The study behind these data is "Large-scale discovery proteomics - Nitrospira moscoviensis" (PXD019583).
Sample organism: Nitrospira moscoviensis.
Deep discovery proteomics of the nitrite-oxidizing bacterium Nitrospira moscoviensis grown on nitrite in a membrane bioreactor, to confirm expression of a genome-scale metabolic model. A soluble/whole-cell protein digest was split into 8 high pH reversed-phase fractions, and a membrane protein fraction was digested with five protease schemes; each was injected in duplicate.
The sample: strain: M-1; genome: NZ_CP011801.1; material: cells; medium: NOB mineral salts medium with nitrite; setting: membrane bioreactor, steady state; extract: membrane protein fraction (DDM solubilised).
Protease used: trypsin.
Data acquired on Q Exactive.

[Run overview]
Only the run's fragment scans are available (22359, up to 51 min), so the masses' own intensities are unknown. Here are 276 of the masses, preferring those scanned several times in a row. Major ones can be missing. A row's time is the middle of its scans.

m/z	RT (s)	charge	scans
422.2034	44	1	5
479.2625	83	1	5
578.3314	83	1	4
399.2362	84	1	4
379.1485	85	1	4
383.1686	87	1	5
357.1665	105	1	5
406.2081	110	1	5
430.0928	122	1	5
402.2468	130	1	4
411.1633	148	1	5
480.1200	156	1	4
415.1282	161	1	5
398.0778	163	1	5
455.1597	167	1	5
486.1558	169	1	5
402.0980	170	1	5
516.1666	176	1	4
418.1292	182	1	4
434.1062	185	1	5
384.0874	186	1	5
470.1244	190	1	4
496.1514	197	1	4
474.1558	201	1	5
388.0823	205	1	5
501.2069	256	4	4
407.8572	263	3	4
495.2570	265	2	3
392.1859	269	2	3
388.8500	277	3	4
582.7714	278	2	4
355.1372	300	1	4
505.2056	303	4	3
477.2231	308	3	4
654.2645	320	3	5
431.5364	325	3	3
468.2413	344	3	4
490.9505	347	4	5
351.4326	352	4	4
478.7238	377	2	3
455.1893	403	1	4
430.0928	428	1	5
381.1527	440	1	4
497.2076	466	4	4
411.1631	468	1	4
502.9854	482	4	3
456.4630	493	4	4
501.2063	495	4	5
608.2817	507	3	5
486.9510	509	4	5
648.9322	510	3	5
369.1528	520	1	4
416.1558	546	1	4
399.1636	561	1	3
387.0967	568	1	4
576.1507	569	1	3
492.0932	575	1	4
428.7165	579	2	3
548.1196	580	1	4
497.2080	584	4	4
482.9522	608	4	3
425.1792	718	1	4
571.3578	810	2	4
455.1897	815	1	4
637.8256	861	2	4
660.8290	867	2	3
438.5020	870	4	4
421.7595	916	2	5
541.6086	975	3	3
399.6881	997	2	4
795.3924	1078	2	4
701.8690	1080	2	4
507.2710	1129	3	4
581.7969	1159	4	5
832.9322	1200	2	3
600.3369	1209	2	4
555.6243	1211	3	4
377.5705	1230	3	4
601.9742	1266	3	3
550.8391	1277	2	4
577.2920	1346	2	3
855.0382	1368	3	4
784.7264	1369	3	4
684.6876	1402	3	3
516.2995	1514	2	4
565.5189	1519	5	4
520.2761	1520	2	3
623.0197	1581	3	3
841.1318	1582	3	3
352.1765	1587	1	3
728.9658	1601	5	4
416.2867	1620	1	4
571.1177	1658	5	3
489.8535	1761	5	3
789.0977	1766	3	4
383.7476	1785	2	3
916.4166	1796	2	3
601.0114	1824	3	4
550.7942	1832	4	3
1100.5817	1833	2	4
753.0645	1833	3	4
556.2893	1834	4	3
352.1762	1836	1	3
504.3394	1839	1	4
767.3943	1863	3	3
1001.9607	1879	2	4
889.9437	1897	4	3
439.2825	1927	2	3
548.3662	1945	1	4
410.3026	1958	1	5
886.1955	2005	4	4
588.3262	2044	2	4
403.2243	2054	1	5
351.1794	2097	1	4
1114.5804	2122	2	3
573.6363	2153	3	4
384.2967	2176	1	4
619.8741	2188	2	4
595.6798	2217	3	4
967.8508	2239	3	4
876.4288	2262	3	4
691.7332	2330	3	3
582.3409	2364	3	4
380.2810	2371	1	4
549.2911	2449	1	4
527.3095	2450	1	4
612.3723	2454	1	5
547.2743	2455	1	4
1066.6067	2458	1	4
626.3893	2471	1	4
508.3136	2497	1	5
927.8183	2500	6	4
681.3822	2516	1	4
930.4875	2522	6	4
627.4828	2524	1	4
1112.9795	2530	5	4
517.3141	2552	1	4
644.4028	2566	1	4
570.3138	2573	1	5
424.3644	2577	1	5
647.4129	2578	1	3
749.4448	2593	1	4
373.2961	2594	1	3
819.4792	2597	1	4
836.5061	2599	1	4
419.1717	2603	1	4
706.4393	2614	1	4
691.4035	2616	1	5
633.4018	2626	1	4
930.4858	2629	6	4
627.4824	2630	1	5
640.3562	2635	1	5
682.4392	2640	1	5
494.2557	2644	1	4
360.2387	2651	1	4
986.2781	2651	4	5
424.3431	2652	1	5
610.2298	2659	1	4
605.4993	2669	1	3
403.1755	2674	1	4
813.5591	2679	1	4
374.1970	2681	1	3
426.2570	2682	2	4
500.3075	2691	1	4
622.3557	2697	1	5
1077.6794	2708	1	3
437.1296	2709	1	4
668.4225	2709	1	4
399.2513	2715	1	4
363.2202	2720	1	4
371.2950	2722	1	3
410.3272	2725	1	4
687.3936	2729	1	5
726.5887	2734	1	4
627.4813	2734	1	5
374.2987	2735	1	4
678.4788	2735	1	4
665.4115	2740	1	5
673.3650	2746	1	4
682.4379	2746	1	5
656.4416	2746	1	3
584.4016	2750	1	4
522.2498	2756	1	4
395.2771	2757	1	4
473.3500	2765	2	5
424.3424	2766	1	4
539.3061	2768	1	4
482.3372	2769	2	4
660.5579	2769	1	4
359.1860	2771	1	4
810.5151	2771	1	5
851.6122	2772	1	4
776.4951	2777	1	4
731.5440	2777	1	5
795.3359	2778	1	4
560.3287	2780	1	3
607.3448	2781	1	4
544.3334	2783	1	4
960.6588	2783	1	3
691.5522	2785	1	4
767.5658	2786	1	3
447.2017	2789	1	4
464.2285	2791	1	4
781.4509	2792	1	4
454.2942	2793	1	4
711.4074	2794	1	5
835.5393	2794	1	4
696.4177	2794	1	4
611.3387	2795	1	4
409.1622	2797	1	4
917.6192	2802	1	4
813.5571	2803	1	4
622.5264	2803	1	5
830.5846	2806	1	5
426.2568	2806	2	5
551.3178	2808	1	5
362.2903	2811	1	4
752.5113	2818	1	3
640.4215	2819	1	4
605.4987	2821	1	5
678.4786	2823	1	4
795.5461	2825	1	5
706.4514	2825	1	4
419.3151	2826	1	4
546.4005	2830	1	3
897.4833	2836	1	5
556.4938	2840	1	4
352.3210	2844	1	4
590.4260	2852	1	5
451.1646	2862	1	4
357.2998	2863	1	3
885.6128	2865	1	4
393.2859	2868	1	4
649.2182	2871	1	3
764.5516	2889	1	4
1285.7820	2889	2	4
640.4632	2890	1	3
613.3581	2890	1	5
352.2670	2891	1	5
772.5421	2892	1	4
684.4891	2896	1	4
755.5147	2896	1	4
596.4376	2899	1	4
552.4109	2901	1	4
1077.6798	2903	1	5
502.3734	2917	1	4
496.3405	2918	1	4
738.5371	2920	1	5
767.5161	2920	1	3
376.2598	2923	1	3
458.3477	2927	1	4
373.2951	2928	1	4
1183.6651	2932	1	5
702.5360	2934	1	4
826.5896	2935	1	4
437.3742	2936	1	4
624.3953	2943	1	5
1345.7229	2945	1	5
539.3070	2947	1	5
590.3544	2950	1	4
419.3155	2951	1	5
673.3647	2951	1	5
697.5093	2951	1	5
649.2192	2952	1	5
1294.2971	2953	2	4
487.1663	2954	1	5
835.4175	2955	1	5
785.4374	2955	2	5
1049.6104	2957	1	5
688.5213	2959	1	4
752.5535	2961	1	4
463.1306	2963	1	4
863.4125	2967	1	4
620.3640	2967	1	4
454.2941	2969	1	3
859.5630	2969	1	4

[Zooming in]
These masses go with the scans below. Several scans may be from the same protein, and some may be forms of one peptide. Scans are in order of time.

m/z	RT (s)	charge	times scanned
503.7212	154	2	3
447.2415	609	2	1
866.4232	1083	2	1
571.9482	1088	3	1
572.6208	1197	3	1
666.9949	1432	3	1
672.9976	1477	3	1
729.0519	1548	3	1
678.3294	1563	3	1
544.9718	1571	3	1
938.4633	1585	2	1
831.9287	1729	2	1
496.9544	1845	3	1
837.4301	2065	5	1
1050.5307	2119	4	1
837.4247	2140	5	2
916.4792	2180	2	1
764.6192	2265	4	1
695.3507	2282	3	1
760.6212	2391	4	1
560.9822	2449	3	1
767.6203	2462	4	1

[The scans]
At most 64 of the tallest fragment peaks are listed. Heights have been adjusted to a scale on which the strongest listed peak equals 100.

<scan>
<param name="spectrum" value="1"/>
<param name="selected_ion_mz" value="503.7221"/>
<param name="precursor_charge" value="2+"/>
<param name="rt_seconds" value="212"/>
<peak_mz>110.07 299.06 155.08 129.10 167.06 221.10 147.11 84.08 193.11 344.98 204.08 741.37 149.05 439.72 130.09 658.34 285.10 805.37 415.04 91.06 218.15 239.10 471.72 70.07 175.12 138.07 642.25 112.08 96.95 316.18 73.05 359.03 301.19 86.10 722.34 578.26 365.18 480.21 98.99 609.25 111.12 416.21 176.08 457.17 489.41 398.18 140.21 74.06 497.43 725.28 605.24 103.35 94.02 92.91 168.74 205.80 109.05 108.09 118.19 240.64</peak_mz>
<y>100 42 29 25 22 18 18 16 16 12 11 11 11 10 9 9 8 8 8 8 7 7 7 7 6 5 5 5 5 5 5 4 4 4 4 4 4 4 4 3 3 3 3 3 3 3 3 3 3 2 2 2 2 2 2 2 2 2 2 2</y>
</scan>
Peak annotations:
147.11 y1
218.15 y2
365.18 y3
480.21 y4
609.25 y5
722.34 y6
285.10 b2
398.18 b3
642.25 b5
129.10 y1-H2O
130.09 y1-NH3
301.19 y3-CH4SO
416.21 y4-CH4SO
658.34 y6-CH4SO
805.37 y7-CH4SO
221.10 b2-CH4SO
578.26 b5-CH4SO
471.72 precursor-CH4SO 2+
84.08 K-NH3 immonium
86.10 L/I immonium
110.07 H immonium
Peptide matches:
* HM[Oxidation]LEDM[Oxidation]AK | 99%
Protein: Bacterioferritin (bfrB, A0A0K2G8K8)

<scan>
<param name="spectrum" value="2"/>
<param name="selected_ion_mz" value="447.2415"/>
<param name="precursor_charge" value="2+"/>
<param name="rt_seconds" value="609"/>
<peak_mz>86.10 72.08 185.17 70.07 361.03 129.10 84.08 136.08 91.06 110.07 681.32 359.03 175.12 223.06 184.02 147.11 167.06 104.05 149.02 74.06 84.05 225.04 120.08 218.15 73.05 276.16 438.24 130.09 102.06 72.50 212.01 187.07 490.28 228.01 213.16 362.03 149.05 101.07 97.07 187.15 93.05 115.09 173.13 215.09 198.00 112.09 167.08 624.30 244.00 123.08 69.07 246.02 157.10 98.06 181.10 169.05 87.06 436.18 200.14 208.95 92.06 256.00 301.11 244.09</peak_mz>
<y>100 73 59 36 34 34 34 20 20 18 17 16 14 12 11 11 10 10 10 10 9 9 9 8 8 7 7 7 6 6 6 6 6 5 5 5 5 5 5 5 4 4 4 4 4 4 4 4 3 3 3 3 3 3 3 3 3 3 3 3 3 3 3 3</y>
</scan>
Peak annotations:
147.11 y1
218.15 y2
438.24 y4
624.30 y6
681.32 y7
213.16 b2
129.10 y1-H2O
130.09 y1-NH3
200.14 y2-H2O
185.17 a2
187.07 int. GE
244.09 int. GGE
301.11 int. GGEG
72.08 V immonium
84.05 E-H2O immonium
84.08 K-NH3 immonium
86.10 L/I immonium
102.06 E immonium
136.08 Y immonium
Peptide matches:
* VIGGEGYAK | 98%
Protein: Peptidase C14 caspase domain-containing protein (NITMOv2_3684, A0A0K2GGK9)

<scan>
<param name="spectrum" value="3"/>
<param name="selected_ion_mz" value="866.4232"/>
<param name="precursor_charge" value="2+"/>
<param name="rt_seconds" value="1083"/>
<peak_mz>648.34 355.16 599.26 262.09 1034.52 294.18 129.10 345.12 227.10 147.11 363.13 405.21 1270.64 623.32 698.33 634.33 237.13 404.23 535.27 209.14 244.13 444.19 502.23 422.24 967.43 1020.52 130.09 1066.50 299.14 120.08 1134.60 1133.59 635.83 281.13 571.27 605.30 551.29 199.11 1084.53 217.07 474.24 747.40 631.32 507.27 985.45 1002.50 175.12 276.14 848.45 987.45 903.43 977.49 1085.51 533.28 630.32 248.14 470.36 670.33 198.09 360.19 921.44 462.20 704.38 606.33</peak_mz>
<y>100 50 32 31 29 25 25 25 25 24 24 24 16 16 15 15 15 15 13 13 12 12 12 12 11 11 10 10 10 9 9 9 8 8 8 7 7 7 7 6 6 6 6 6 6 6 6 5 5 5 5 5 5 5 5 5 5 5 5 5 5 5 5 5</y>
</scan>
Peak annotations:
147.11 y1
294.18 y2
422.24 y3
551.29 y4
648.34 y5
747.40 y6
848.45 y7
977.49 y8
1034.52 y9
1133.59 y10
1270.64 y11
635.83 y11 2+
262.09 b2
363.13 b3
462.20 b4
599.26 b5
698.33 b6
985.45 b9
1084.53 b10
129.10 y1-H2O
130.09 y1-NH3
404.23 y3-H2O
405.21 y3-NH3
533.28 y4-H2O
630.32 y5-H2O
631.32 y5-NH3
198.09 b2-CH4SO
299.14 b3-CH4SO
345.12 b3-H2O
444.19 b4-H2O
535.27 b5-CH4SO
634.33 b6-CH4SO
967.43 b9-H2O
1020.52 b10-CH4SO
1066.50 b10-H2O
571.27 a5
670.33 a6
199.11 int. PE-CO
209.14 int. VH-CO
227.10 int. PE
237.13 int. VH
355.16 int. PEQ
502.23 int. PEQF
120.08 F immonium
1134.60 y10 isotope
Peptide matches:
* M[Oxidation]NTVHVGETVPEQFK | 99%
Protein: Bacterioferritin (bfrB, A0A0K2G8K8)

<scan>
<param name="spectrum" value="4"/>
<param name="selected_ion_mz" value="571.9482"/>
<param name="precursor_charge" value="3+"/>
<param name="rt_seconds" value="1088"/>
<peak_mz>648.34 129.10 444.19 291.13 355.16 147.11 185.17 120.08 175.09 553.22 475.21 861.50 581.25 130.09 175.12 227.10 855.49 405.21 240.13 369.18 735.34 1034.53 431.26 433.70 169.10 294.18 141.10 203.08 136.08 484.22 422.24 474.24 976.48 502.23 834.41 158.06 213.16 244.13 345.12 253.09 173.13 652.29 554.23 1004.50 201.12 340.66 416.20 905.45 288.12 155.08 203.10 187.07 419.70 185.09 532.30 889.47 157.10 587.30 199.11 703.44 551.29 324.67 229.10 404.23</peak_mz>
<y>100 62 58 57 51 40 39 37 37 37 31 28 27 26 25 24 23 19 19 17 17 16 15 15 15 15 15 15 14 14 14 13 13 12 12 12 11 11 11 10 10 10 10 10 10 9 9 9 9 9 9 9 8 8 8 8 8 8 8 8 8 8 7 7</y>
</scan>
Relative to scan 3, this peptide measures about 18.01 Da lighter. Shared peaks include that scan's y1, y2, y3, y4, y5 and y9. Moved by the same mass: that scan's b3 to 345.12, b4 to 444.19, b5 to 581.25.
Peak annotations:
147.11 y1
294.18 y2
422.24 y3
551.29 y4
648.34 y5
324.67 y5 2+
1034.53 y9
345.12 b3
444.19 b4
581.25 b5
291.13 b5 2+
340.66 b6 2+
369.18 b7 2+
433.70 b8 2+
484.22 b9 2+
129.10 y1-H2O
130.09 y1-NH3
405.21 y3-NH3
475.21 b9-H2O 2+
416.20 a4
157.10 int. VG
173.13 int. TV-CO
187.07 int. GE
199.11 int. PE-CO
201.12 int. TV
227.10 int. PE
288.12 int. GET
355.16 int. PEQ
502.23 int. PEQF
120.08 F immonium
Peptide matches:
* M[Oxidation]NT[Dehydrated]VHVGETVPEQFK | 85%
* another sequence or form | 15%
Protein: Bacterioferritin (bfrB, A0A0K2G8K8)

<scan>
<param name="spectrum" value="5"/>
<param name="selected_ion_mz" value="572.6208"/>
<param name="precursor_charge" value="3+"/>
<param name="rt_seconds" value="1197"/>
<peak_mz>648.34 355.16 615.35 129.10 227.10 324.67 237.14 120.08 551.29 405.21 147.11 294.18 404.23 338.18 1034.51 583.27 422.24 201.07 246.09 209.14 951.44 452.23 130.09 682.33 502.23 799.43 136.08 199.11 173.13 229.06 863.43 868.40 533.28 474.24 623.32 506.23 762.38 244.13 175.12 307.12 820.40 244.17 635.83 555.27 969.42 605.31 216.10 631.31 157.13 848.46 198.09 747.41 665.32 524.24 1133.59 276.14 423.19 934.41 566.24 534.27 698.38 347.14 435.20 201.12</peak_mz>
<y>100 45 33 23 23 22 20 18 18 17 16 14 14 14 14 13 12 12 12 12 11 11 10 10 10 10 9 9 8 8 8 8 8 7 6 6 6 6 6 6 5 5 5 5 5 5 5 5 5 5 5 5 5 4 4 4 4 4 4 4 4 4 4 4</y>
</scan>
Against scan 3, this peptide measures about 15.99 Da lighter. The peaks in common include that scan's y3, y4, y5, y6, y7, y9, y10 and y11 2+. Shifted by that mass: scan 3's b2 to 246.09, b3 to 347.14, b5 to 583.27, b6 to 682.33.
Peak annotations:
147.11 y1
294.18 y2
422.24 y3
551.29 y4
648.34 y5
324.67 y5 2+
747.41 y6
848.46 y7
1034.51 y9
1133.59 y10
635.83 y11 2+
246.09 b2
347.14 b3
583.27 b5
682.33 b6
868.40 b8
129.10 y1-H2O
130.09 y1-NH3
404.23 y3-H2O
405.21 y3-NH3
533.28 y4-H2O
631.31 y5-NH3
229.06 b2-NH3
566.24 b5-NH3
951.44 b9-H2O
555.27 a5
173.13 int. TV-CO
198.09 int. NT-H2O
199.11 int. PE-CO
201.12 int. TV
209.14 int. VH-CO
216.10 int. NT
227.10 int. PE
237.14 int. VH
276.14 int. QF
338.18 int. TVH
355.16 int. PEQ
452.23 int. NTVH
502.23 int. PEQF
120.08 F immonium
Peptide matches:
* MNTVHVGETVPEQFK | 99%
Protein: Bacterioferritin (bfrB, A0A0K2G8K8)

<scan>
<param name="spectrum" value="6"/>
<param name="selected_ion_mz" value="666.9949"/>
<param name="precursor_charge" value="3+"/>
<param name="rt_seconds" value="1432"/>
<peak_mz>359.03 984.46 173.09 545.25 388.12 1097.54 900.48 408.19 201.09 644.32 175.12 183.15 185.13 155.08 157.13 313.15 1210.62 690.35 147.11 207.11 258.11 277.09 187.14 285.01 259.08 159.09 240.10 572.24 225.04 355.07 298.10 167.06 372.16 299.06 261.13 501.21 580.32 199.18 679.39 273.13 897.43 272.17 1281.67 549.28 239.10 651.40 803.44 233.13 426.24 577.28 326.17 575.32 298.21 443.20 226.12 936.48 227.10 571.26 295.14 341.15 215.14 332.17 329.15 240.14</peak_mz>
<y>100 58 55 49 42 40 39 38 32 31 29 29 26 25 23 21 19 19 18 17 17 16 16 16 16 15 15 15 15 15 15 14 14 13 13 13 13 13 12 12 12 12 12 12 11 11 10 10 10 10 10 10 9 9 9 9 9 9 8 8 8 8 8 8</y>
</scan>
Peak annotations:
147.11 y1
408.19 y3
545.25 y4
273.13 y4 2+
644.32 y5
897.43 y8
984.46 y9
1097.54 y10
549.28 y10 2+
1210.62 y11
1281.67 y12
201.09 b2
329.15 b3
173.09 a2
298.21 int. LAL
332.17 int. M[Oxidation]LA
341.15 int. SD[Dehydrated]GV
Peptide matches:
* AEQEM[Oxidation]LALLSD[Dehydrated]GVVHC[Carbamidomethyl]TK | 85%
* another sequence or form | 15%
Protein: Bacterioferritin (bfrB, A0A0K2G8K8)

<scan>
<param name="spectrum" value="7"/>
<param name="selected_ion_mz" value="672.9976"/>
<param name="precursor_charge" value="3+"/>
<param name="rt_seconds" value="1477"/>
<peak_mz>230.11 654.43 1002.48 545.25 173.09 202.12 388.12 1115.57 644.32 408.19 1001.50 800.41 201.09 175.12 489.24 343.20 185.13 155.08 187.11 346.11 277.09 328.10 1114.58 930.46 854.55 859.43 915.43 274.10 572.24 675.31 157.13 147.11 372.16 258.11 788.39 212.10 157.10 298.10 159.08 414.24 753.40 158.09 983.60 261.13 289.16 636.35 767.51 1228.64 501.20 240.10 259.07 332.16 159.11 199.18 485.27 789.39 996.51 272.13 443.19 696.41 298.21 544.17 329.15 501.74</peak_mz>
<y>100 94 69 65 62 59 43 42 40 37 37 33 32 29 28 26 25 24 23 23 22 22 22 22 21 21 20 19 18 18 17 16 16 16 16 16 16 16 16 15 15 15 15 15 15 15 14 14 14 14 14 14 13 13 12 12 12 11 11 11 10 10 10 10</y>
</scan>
Compared with scan 6, the neutral mass is about 18.01 Da heavier. Recurring here: that scan's b2, b3, y1, y3, y4 and y5. Moved by the same mass: that scan's y8 to 915.43, y9 to 1002.48, y11 to 1228.64.
Peak annotations:
147.11 y1
408.19 y3
545.25 y4
644.32 y5
800.41 y7
915.43 y8
1002.48 y9
501.74 y9 2+
1228.64 y11
201.09 b2
329.15 b3
173.09 a2
272.13 int. DGV
298.21 int. LAL
332.16 int. M[Oxidation]LA
Peptide matches:
* AEQEM[Oxidation]LALLSDGVVHC[Carbamidomethyl]TK | 99%
Protein: Bacterioferritin (bfrB, A0A0K2G8K8)

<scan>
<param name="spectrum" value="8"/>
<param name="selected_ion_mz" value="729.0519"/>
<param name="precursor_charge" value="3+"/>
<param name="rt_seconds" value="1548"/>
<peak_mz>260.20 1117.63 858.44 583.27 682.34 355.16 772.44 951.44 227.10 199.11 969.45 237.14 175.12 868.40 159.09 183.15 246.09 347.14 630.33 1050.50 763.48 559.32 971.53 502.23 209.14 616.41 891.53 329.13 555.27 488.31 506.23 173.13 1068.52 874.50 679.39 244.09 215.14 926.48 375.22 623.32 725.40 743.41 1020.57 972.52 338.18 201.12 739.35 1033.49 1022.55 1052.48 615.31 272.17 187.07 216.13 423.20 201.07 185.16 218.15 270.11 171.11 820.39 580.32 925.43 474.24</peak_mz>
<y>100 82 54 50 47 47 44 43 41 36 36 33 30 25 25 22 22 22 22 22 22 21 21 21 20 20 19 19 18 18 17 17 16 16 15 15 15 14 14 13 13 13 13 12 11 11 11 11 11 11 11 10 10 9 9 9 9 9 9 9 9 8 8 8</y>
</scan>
Relative to scan 5, the neutral mass is about 469.29 Da heavier. Shared peaks include scan 5's b2, b3, b5, b6 and b8. Moved by the same mass: scan 5's y1 to 616.41 (y5 here), y2 to 763.48 (y6 here), y3 to 891.53 (y7 here), y4 to 1020.57 (y8 here), y5 to 1117.63 (y9 here).
Peak annotations:
260.20 y2
375.22 y3
488.31 y4
616.41 y5
763.48 y6
891.53 y7
1020.57 y8
1117.63 y9
559.32 y9 2+
246.09 b2
347.14 b3
583.27 b5
682.34 b6
739.35 b7
868.40 b8
969.45 b9
1068.52 b10
874.50 y7-NH3
329.13 b3-H2O
951.44 b9-H2O
1050.50 b10-H2O
555.27 a5
173.13 int. TV-CO
187.07 int. GE
199.11 int. PE-CO
201.12 int. TV
209.14 int. VH-CO
227.10 int. PE
237.14 int. VH
338.18 int. TVH
355.16 int. PEQ
423.20 int. HVGE
502.23 int. PEQF
630.33 int. PEQFK
743.41 int. PEQFKL
Peptide matches:
* MNTVHVGETVPEQFKLDLK | 99%
Protein: Bacterioferritin (bfrB, A0A0K2G8K8)

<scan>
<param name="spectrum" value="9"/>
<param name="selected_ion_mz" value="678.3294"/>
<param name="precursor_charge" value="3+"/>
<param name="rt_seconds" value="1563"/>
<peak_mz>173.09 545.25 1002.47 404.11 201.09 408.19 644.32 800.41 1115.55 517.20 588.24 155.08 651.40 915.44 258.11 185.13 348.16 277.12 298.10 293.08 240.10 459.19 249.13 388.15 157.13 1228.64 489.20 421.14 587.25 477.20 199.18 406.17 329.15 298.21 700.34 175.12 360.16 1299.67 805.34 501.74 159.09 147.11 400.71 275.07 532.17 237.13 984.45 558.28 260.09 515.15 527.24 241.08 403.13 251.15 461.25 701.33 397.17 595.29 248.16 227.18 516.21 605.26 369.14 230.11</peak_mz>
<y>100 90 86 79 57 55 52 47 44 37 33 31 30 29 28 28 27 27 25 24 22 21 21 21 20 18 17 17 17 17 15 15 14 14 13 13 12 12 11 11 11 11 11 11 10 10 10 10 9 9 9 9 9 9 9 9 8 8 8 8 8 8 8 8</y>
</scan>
Against scan 7, the neutral mass is about 16.00 Da heavier. The peaks in common include that scan's y3, y4, y5, y7, y8, y9, y9 2+ and y11.
Peak annotations:
147.11 y1
248.16 y2
408.19 y3
545.25 y4
644.32 y5
800.41 y7
400.71 y7 2+
915.44 y8
1002.47 y9
501.74 y9 2+
1115.55 y10
558.28 y10 2+
1228.64 y11
1299.67 y12
201.09 b2
329.15 b3
805.34 b7
527.24 y4-H2O
173.09 a2
157.13 int. LA-CO
185.13 int. LA
199.18 int. LL-CO
227.18 int. LL
230.11 int. EQ-CO
237.13 int. VH
240.10 int. EQ-H2O
249.13 int. M[Dioxidation]L-CO
258.11 int. EQ
260.09 int. SDG
275.07 int. EM[Dioxidation]-H2O
277.12 int. M[Dioxidation]L
293.08 int. EM[Dioxidation]
298.10 int. HC[Carbamidomethyl]
298.21 int. LAL
348.16 int. M[Dioxidation]LA
388.15 int. EM[Dioxidation]L-H2O
397.17 int. VHC[Carbamidomethyl]
403.13 int. QEM[Dioxidation]-H2O
406.17 int. EM[Dioxidation]L
421.14 int. QEM[Dioxidation]
461.25 int. M[Dioxidation]LAL
477.20 int. EM[Dioxidation]LA
Peptide matches:
* AEQEM[Dioxidation]LALLSDGVVHC[Carbamidomethyl]TK | 85%
* another sequence or form | 15%
Protein: Bacterioferritin (bfrB, A0A0K2G8K8)

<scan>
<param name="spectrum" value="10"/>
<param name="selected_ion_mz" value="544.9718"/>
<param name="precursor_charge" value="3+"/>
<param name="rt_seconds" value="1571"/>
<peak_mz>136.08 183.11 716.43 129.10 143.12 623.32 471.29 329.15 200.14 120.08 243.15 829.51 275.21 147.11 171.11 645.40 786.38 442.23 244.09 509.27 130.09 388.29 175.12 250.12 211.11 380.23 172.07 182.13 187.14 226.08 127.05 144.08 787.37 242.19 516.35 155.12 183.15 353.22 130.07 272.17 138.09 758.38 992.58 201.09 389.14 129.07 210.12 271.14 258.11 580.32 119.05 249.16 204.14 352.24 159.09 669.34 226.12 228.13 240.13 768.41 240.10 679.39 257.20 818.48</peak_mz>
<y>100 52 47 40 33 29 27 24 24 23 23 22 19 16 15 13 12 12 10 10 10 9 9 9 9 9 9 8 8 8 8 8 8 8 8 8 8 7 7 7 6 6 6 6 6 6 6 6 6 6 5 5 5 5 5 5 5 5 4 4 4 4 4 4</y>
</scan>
Peak annotations:
147.11 y1
275.21 y2
388.29 y3
516.35 y4
645.40 y5
716.43 y6
829.51 y7
992.58 y8
228.13 b2
129.10 y1-H2O
130.09 y1-NH3
257.20 y2-H2O
210.12 b2-H2O
211.11 b2-NH3
380.23 b4-H2O
509.27 b5-H2O
623.32 b6-H2O
786.38 b7-H2O
787.37 b7-NH3
200.14 a2
143.12 int. GL-CO
171.11 int. GL
201.09 int. AE
226.08 int. EN-H2O
240.10 int. EQ-H2O
242.19 int. IK
244.09 int. EN
258.11 int. EQ
329.15 int. AEQ
442.23 int. LAEQ
136.08 Y immonium
Peptide matches:
* QVGLENYLAEQIKK | 99%
Protein: Bacterioferritin (bfrB, A0A0K2G8K8)

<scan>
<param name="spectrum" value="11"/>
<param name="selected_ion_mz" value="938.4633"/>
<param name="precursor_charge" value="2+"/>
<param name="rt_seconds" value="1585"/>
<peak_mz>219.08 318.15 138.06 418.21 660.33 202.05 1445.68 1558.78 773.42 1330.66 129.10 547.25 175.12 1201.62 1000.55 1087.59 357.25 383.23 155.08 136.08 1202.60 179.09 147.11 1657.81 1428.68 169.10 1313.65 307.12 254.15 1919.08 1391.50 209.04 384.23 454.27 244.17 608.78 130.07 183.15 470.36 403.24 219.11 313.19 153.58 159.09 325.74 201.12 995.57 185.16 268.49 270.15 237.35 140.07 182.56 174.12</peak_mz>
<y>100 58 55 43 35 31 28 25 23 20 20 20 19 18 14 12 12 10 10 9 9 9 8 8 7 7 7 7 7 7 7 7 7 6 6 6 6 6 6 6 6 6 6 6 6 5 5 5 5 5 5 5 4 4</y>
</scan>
Peak annotations:
175.12 y1
418.21 y4
547.25 y5
660.33 y6
773.42 y7
1000.55 y9
1087.59 y10
1201.62 y11
1330.66 y12
1445.68 y13
1558.78 y14
1657.81 y15
219.08 b2
318.15 b3
1313.65 y12-NH3
1428.68 y13-NH3
155.08 b2-CH4SO
254.15 b3-CH4SO
Peptide matches:
* AM[Oxidation]VLDENSNLILEGGER | 99%
Protein: Peptidase C14 caspase domain-containing protein (NITMOv2_3684, A0A0K2GGK9)

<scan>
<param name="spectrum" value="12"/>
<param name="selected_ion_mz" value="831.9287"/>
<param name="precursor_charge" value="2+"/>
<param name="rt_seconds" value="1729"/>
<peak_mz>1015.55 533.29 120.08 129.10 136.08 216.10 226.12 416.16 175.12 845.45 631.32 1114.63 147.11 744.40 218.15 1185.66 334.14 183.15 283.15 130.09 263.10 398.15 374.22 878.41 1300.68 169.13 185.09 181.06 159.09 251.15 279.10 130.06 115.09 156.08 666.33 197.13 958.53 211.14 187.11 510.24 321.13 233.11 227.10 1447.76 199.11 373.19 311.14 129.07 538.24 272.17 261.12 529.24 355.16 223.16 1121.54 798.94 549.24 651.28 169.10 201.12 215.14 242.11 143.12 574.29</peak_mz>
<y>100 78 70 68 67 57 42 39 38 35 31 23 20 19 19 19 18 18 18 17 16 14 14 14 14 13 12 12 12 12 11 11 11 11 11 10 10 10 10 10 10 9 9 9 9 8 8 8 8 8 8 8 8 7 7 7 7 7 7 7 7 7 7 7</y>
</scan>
Peak annotations:
175.12 y1
374.22 y3
574.29 y5
631.32 y6
744.40 y7
845.45 y8
958.53 y9
1015.55 y10
1114.63 y11
1185.66 y12
1300.68 y13
1447.76 y14
216.10 b2
549.24 b5
334.14 int. FDA
120.08 F immonium
Peptide matches:
* SQFDAVGLTLGAEQAR | 99%
Protein: Glutamate synthase [NADPH] small chain (gltD, A0A0K2GGQ9)

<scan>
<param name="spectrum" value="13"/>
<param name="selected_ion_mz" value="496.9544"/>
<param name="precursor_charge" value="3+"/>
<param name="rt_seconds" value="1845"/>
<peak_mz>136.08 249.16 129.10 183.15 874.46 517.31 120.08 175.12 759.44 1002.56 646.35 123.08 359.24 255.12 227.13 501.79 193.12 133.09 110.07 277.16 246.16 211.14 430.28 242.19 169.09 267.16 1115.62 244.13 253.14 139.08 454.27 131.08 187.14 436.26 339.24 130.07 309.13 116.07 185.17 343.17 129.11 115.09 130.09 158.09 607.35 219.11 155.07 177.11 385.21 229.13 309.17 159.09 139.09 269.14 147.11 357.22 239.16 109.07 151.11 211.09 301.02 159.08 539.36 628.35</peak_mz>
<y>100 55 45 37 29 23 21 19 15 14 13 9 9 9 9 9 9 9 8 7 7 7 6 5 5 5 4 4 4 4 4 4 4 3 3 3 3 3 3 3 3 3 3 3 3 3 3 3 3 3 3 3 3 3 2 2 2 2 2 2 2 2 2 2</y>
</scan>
Peak annotations:
175.12 y1
246.16 y2
359.24 y3
430.28 y4
517.31 y5
646.35 y6
759.44 y7
874.46 y8
1002.56 y9
501.79 y9 2+
277.16 b2
158.09 y1-NH3
229.13 y2-NH3
249.16 a2
131.08 int. SA-CO
159.08 int. SA
183.15 int. PL-CO
211.14 int. PL
242.19 int. LK
244.13 int. KD
339.24 int. PLK
357.22 int. LKD
454.27 int. PLKD
136.08 Y immonium
Peptide matches:
* LYPLKDLESALAR | 99%
Protein: Peptidase C14 caspase domain-containing protein (NITMOv2_3684, A0A0K2GGK9)

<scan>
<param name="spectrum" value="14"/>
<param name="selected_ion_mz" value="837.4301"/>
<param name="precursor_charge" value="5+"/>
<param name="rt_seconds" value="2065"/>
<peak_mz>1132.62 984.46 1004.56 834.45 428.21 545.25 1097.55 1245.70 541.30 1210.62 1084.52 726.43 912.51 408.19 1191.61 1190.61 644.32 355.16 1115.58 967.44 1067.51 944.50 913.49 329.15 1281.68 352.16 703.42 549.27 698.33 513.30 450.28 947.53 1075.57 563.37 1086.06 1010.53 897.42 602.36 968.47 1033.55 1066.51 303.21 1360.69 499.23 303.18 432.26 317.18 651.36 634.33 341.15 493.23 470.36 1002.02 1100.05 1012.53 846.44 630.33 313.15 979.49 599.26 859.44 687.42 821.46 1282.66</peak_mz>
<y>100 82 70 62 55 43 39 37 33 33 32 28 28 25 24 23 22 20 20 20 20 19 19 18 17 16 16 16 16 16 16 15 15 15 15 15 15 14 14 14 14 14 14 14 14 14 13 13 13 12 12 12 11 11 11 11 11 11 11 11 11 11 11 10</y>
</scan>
Against scan 7, this peptide measures about 2166.14 Da heavier. Shared peaks include that scan's y3, y4 and y5.
Peak annotations:
408.19 y3
545.25 y4
644.32 y5
599.26 b5
698.33 b6
493.23 b9 2+
1084.52 b10
897.42 y8-H2O
984.46 y9-H2O
1097.55 y10-H2O
549.27 y10-H2O 2+
1210.62 y11-H2O
1281.68 y12-H2O
1282.66 y12-NH3
634.33 b6-CH4SO
967.44 b9-H2O
1066.51 b10-H2O
1067.51 b10-NH3
329.15 int. AEQ
355.16 int. PEQ
630.33 int. PEQFK
Peptide matches:
* M[Oxidation]NTVHVGETVPEQFKLDLKAEQEMLALLSDGVVHC[Carbamidomethyl]TK | 60%
* another sequence or form | 40%
Protein: Bacterioferritin (bfrB, A0A0K2G8K8), if the peptide is right

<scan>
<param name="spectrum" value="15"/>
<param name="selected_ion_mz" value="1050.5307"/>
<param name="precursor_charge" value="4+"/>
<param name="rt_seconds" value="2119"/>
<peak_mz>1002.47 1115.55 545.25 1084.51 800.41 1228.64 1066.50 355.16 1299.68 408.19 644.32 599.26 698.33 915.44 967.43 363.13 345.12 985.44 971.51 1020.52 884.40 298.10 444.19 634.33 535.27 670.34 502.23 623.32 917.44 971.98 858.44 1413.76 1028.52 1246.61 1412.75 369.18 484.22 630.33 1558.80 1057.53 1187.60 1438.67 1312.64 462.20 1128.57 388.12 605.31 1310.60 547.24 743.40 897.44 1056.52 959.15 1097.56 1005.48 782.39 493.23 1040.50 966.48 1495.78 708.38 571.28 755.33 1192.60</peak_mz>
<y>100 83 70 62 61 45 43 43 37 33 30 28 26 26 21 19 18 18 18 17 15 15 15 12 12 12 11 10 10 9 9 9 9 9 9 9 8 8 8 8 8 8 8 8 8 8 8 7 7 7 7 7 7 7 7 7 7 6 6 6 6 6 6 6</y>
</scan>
Relative to scan 7, the neutral mass is about 2182.12 Da heavier. Shared peaks include that scan's y3, y4, y5, y7, y8, y9 and y11.
Peak annotations:
408.19 y3
545.25 y4
644.32 y5
800.41 y7
915.44 y8
1002.47 y9
1115.55 y10
1228.64 y11
1299.68 y12
1412.75 y13
363.13 b3
462.20 b4
599.26 b5
698.33 b6
884.40 b8
985.44 b9
493.23 b9 2+
1084.51 b10
1310.60 b12
1438.67 b13
782.39 y7-H2O
897.44 y8-H2O
345.12 b3-H2O
444.19 b4-H2O
535.27 b5-CH4SO
634.33 b6-CH4SO
369.18 b7-H2O 2+
967.43 b9-H2O
484.22 b9-H2O 2+
1020.52 b10-CH4SO
1066.50 b10-H2O
1246.61 b12-CH4SO
1056.52 a10
298.10 int. HC[Carbamidomethyl]
355.16 int. PEQ
502.23 int. PEQF
630.33 int. PEQFK
1413.76 y13 isotope
Peptide matches:
* M[Oxidation]NTVHVGETVPEQFKLDLKAEQEM[Oxidation]LALLSDGVVHC[Carbamidomethyl]TK | 99%
Protein: Bacterioferritin (bfrB, A0A0K2G8K8)

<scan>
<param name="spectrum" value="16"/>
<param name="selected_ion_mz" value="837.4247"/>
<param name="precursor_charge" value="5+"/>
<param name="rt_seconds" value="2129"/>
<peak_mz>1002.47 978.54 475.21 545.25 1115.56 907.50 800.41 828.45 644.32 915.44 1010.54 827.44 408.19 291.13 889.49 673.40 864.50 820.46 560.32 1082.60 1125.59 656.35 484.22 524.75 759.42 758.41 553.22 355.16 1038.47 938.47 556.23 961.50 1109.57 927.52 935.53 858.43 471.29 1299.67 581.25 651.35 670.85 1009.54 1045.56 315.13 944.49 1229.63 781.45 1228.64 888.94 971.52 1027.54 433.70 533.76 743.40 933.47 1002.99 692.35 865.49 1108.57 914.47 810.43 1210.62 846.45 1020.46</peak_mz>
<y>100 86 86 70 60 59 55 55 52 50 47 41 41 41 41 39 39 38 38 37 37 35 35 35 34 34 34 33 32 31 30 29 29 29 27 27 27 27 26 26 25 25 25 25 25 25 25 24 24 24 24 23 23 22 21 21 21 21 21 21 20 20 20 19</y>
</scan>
Compared with scan 15, the neutral mass is about 16.01 Da lighter. Shared peaks include that scan's y4, y5, y7, y8, y9, y10, y11 and y12.
Peak annotations:
408.19 y3
545.25 y4
644.32 y5
743.40 y6
800.41 y7
915.44 y8
1002.47 y9
1115.56 y10
1228.64 y11
1299.67 y12
1210.62 y11-H2O
581.25 b5-H2O
291.13 b5-H2O 2+
433.70 b8-H2O 2+
484.22 b9-H2O 2+
533.76 b10-H2O 2+
355.16 int. PEQ
Peptide matches:
* M[Oxidation]NTVHVGETVPEQFKLDLKAEQEMLALLSDGVVHC[Carbamidomethyl]TK | 80%
* MNTVHVGETVPEQFKLDLKAEQEM[Oxidation]LALLSDGVVHC[Carbamidomethyl]TK | 10%
Protein: Bacterioferritin (bfrB, A0A0K2G8K8)

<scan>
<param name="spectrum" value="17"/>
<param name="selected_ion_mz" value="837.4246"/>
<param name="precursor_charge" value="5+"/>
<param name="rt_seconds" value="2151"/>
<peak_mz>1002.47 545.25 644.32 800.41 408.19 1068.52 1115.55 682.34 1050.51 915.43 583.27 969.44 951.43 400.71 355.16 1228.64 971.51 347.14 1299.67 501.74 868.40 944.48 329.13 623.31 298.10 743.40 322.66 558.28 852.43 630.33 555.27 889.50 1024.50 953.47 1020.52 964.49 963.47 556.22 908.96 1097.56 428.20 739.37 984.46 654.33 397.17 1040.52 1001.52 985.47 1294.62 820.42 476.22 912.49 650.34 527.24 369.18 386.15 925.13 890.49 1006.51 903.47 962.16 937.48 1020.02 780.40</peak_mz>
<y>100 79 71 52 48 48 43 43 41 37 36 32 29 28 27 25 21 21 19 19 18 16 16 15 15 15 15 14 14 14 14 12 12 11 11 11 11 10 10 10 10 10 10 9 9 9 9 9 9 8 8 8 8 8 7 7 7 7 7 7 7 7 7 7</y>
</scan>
Against scan 15, the neutral mass is about 16.01 Da lighter. Shared peaks include scan 15's y4, y5, y7, y8, y9, y10, y11 and y12. Moved by the same mass: that scan's b6 to 682.34, b8 to 868.40, b9 to 969.44, b10 to 1068.52, b12 to 1294.62.
Peak annotations:
408.19 y3
545.25 y4
644.32 y5
322.66 y5 2+
800.41 y7
400.71 y7 2+
915.43 y8
1002.47 y9
501.74 y9 2+
1115.55 y10
558.28 y10 2+
1228.64 y11
1299.67 y12
650.34 y12 2+
780.40 y14 2+
347.14 b3
583.27 b5
682.34 b6
868.40 b8
969.44 b9
1068.52 b10
1294.62 b12
963.47 b17 2+
1020.02 b18 2+
527.24 y4-H2O
984.46 y9-H2O
329.13 b3-H2O
428.20 b4-H2O
951.43 b9-H2O
476.22 b9-H2O 2+
1050.51 b10-H2O
555.27 a5
1040.52 a10
298.10 int. HC[Carbamidomethyl]
355.16 int. PEQ
397.17 int. VHC[Carbamidomethyl]
630.33 int. PEQFK
1020.52 b18 2+ isotope
Peptide matches:
* MNTVHVGETVPEQFKLDLKAEQEM[Oxidation]LALLSDGVVHC[Carbamidomethyl]TK | 99%
Protein: Bacterioferritin (bfrB, A0A0K2G8K8)

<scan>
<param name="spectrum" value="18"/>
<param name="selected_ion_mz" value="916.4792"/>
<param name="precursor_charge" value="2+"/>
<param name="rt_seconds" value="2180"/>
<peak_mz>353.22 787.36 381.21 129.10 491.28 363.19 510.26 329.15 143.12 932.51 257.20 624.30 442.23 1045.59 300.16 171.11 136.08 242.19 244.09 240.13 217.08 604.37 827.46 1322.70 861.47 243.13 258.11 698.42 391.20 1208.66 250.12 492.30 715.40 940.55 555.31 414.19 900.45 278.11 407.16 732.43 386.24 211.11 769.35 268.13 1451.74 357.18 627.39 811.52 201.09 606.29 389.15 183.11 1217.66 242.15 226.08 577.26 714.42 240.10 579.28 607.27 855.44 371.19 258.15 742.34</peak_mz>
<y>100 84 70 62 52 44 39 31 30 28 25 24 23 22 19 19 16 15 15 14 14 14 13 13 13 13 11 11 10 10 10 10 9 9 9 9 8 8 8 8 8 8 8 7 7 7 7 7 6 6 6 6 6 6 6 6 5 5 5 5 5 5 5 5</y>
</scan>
Peak annotations:
363.19 y3
491.28 y4
604.37 y5
732.43 y6
861.47 y7
932.51 y8
1045.59 y9
1208.66 y10
1322.70 y11
1451.74 y12
211.11 b2
268.13 b3
381.21 b4
510.26 b5
624.30 b6
787.36 b7
900.45 b8
217.08 y2-H2O
714.42 y6-H2O
715.40 y6-NH3
250.12 b3-H2O
606.29 b6-H2O
607.27 b6-NH3
769.35 b7-H2O
855.44 b15-NH3 2+
183.11 a2
240.13 a3
353.22 a4
143.12 int. GL-CO
171.11 int. GL
201.09 int. AE
226.08 int. EN-H2O
240.10 int. EQ-H2O
242.15 int. QI
242.19 int. IK
243.13 int. LE
244.09 int. EN
257.20 int. KK
258.11 int. EQ
258.15 int. KE
278.11 int. NY
300.16 int. GLE
329.15 int. AEQ
357.18 int. LEN
371.19 int. EQI
386.24 int. KKE
389.15 int. ENY-H2O
391.20 int. NYL
407.16 int. ENY
442.23 int. LAEQ
136.08 Y immonium
Peptide matches:
* [Gln->pyro-Glu]-QVGLENYLAEQIKKES | 99%
Protein: Bacterioferritin (bfrB, A0A0K2G8K8)

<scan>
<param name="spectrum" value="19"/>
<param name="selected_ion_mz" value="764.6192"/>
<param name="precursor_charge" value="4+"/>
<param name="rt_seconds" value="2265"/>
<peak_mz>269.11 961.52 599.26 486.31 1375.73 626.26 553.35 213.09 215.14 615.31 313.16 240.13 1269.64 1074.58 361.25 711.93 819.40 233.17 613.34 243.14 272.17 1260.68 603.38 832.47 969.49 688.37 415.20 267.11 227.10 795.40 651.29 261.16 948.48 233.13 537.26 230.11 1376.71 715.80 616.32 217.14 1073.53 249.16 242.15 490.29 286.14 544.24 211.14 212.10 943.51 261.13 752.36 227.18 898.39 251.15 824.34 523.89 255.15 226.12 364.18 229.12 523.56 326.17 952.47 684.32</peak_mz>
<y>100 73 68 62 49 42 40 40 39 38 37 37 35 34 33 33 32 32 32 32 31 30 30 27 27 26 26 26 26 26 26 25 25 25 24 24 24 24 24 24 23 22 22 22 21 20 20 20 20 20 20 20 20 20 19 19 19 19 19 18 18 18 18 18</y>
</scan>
Peak annotations:
361.25 y3
490.29 y4
603.38 y5
832.47 y7
961.52 y8
1074.58 y9
1260.68 y10
1375.73 y11
688.37 y11 2+
269.11 b2
626.26 b5
544.24 b9 2+
651.29 b11 2+
715.80 b12 2+
898.39 b15 2+
599.26 b15 3+
943.51 y8-H2O
364.18 b3-H2O
415.20 int. IDW
Peptide matches:
* HMLEDM[Oxidation]AKDVDEHIDWIETQLETIK | 99%
Protein: Bacterioferritin (bfrB, A0A0K2G8K8)

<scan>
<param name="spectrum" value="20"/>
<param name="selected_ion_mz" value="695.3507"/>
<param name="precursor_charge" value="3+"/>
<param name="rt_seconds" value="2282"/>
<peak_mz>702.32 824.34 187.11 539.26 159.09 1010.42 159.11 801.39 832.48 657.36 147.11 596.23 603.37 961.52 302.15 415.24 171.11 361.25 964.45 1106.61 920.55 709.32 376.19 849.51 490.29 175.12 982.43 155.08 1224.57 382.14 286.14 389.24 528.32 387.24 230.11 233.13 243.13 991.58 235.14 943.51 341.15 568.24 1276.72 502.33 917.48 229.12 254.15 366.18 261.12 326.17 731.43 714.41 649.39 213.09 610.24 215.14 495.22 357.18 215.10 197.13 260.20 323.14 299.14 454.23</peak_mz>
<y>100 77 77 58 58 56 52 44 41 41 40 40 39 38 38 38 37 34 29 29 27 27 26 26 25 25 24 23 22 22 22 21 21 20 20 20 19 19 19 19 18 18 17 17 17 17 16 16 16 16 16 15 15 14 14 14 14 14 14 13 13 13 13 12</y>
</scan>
Compared with scan 19, the neutral mass is about 971.42 Da lighter. The peaks in common include scan 19's y3, y4, y5, y7 and y8.
Peak annotations:
147.11 y1
260.20 y2
361.25 y3
490.29 y4
603.37 y5
731.43 y6
832.48 y7
961.52 y8
215.10 b2
596.23 b5
709.32 b6
824.34 b7
1010.42 b8
714.41 y6-NH3
943.51 y8-H2O
187.11 a2
568.24 a5
982.43 a8
366.18 int. HID
382.14 int. DEH
495.22 int. DEHI
159.09 W immonium
Peptide matches:
* DVDEHIDWIETQLETIK | 90%
Protein: Bacterioferritin (bfrB, A0A0K2G8K8)

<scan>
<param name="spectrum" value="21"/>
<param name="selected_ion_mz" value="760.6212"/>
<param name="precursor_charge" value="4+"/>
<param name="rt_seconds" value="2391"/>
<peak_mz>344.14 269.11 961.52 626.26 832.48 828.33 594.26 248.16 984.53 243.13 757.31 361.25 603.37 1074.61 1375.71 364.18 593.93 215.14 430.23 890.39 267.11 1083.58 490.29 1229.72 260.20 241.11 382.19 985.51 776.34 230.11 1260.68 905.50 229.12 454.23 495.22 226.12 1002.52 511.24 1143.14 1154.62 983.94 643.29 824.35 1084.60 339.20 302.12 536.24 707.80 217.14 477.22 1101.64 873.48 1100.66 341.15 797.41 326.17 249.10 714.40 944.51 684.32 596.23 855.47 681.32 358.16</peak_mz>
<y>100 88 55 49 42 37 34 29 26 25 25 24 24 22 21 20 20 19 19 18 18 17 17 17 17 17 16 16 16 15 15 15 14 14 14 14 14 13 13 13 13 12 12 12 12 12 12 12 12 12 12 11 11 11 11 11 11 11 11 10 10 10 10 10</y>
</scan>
Relative to scan 19, this peptide measures about 15.99 Da lighter. Recurring here: scan 19's y3, y4, y5, y7, y8, y9, y10 and y11. Shifted by that mass, divided by the ion's charge: scan 19's b9 2+ to 536.24, b11 2+ to 643.29, b12 2+ to 707.80, b15 2+ to 890.39, b15 3+ to 593.93.
Peak annotations:
260.20 y2
361.25 y3
490.29 y4
603.37 y5
832.48 y7
961.52 y8
1074.61 y9
1260.68 y10
1375.71 y11
269.11 b2
382.19 b3
511.24 b4
626.26 b5
757.31 b6
828.33 b7
536.24 b9 2+
643.29 b11 2+
707.80 b12 2+
776.34 b13 2+
890.39 b15 2+
593.93 b15 3+
714.40 y6-NH3
944.51 y8-NH3
364.18 b3-H2O
824.35 b14-NH3 2+
241.11 a2
215.14 int. TI
229.12 int. ID
230.11 int. TQ
243.13 int. LE
249.10 int. EH-H2O
267.11 int. EH
302.12 int. DW
358.16 int. LED
495.22 int. DEHI
594.26 b15 3+ isotope
Peptide matches:
* HMLEDMAKDVDEHIDWIETQLETIK | 99%
Protein: Bacterioferritin (bfrB, A0A0K2G8K8)

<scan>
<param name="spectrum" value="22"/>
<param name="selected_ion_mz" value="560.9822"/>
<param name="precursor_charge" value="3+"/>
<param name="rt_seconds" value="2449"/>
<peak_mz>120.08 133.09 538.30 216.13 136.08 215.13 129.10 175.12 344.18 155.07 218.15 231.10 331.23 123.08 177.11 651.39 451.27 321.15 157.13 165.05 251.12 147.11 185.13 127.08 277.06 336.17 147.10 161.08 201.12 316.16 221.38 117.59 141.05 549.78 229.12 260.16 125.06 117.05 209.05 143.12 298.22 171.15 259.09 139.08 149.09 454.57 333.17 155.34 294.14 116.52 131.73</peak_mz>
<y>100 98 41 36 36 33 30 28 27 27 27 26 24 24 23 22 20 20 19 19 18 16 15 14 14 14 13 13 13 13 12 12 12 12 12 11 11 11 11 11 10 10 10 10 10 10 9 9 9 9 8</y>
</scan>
Peak annotations:
175.12 y1
451.27 y3
538.30 y4
651.39 y5
185.13 b2
298.22 b3
321.15 y2-NH3
161.08 y2-NH3 2+
157.13 a2
120.08 F immonium
136.08 Y immonium
Peptide matches:
* ALILDELFDLSLYR | 90%
Protein: Rubrerythrin diiron-binding domain-containing protein (NITMOv2_0701, A0A0K2G951)

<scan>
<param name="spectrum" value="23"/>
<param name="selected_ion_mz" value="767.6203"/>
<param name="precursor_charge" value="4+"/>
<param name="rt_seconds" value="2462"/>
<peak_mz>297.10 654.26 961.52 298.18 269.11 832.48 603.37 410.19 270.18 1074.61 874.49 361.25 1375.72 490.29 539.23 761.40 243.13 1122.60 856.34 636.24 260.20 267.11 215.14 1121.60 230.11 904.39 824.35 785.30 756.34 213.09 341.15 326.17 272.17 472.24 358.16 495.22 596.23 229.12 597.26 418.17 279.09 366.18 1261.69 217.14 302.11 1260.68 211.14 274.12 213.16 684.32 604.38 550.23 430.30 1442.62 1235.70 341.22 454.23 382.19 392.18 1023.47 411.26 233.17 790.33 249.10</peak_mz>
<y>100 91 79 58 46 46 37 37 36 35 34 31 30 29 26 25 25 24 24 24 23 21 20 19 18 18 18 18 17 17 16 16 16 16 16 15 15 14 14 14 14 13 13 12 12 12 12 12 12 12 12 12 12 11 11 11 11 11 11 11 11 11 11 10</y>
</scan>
Relative to scan 21, this peptide measures about 28.00 Da heavier. Recurring here: that scan's y3, y4, y5, y7, y8, y9, y10 and y11. Shifted by that mass: that scan's b2 to 297.10, b3 to 410.19, b4 to 539.23, b5 to 654.26, b6 to 785.30.
Peak annotations:
260.20 y2
361.25 y3
490.29 y4
603.37 y5
832.48 y7
961.52 y8
1074.61 y9
1260.68 y10
1375.72 y11
297.10 b2
410.19 b3
539.23 b4
654.26 b5
785.30 b6
856.34 b7
550.23 b9 2+
1442.62 b12
790.33 b13 2+
904.39 b15 2+
279.09 b2-H2O
392.18 b3-H2O
636.24 b5-H2O
269.11 a2
382.19 a3
215.14 int. TI
229.12 int. ID
230.11 int. TQ
243.13 int. LE
249.10 int. EH-H2O
267.11 int. EH
274.12 int. DW-CO
302.11 int. DW
358.16 int. LED
366.18 int. HID
495.22 int. DEHI
1261.69 y10 isotope
Peptide matches:
* [Formyl]-HMLEDMAKDVDEHIDWIETQLETIK | 85%
* another sequence or form | 15%
Protein: Bacterioferritin (bfrB, A0A0K2G8K8)

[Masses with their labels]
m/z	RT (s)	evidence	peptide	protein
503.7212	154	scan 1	HM[Oxidation]LEDM[Oxidation]AK	bfrB
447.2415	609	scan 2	VIGGEGYAK	Peptidase C14 caspase domain-containing protein (A0A0K2GGK9)
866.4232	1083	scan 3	M[Oxidation]NTVHVGETVPEQFK	bfrB
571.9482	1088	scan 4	M[Oxidation]NT[Dehydrated]VHVGETVPEQFK	bfrB
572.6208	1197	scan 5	MNTVHVGETVPEQFK	bfrB
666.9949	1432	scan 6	AEQEM[Oxidation]LALLSD[Dehydrated]GVVHC[Carbamidomethyl]TK	bfrB
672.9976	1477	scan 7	AEQEM[Oxidation]LALLSDGVVHC[Carbamidomethyl]TK	bfrB
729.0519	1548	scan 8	MNTVHVGETVPEQFKLDLK	bfrB
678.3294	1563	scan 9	AEQEM[Dioxidation]LALLSDGVVHC[Carbamidomethyl]TK	bfrB
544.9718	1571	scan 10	QVGLENYLAEQIKK	bfrB
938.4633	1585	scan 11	AM[Oxidation]VLDENSNLILEGGER	Peptidase C14 caspase domain-containing protein (A0A0K2GGK9)
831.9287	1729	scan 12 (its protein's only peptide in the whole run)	SQFDAVGLTLGAEQAR	gltD (rests on one peptide)
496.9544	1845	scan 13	LYPLKDLESALAR	Peptidase C14 caspase domain-containing protein (A0A0K2GGK9)
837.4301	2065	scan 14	M[Oxidation]NTVHVGETVPEQFKLDLKAEQEMLALLSDGVVHC[Carbamidomethyl]TK (uncertain)	bfrB, if the peptide is right
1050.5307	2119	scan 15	M[Oxidation]NTVHVGETVPEQFKLDLKAEQEM[Oxidation]LALLSDGVVHC[Carbamidomethyl]TK	bfrB
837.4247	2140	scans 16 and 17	MNTVHVGETVPEQFKLDLKAEQEM[Oxidation]LALLSDGVVHC[Carbamidomethyl]TK	bfrB
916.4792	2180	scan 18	[Gln->pyro-Glu]-QVGLENYLAEQIKKES	bfrB
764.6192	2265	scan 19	HMLEDM[Oxidation]AKDVDEHIDWIETQLETIK	bfrB
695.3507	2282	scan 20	DVDEHIDWIETQLETIK	bfrB
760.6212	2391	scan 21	HMLEDMAKDVDEHIDWIETQLETIK	bfrB
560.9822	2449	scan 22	ALILDELFDLSLYR	Rubrerythrin diiron-binding domain-containing protein (A0A0K2G951)
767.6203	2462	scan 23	[Formyl]-HMLEDMAKDVDEHIDWIETQLETIK	bfrB

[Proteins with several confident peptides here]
- Scans 1, 3, 4, 5, 6, 7, 8, 9, 10, 15, 16, 17, 18, 19, 20, 21 and 23: 9 peptides of Bacterioferritin (bfrB, A0A0K2G8K8). These scans cover residues 74-110 and 118-158 of its 158 residues. Scan 14 may belong here too.
- Scans 2, 11 and 13: 3 peptides of Peptidase C14 caspase domain-containing protein (NITMOv2_3684, A0A0K2GGK9). These scans cover residues 249-265, 483-495 and 534-542 of its 630 residues.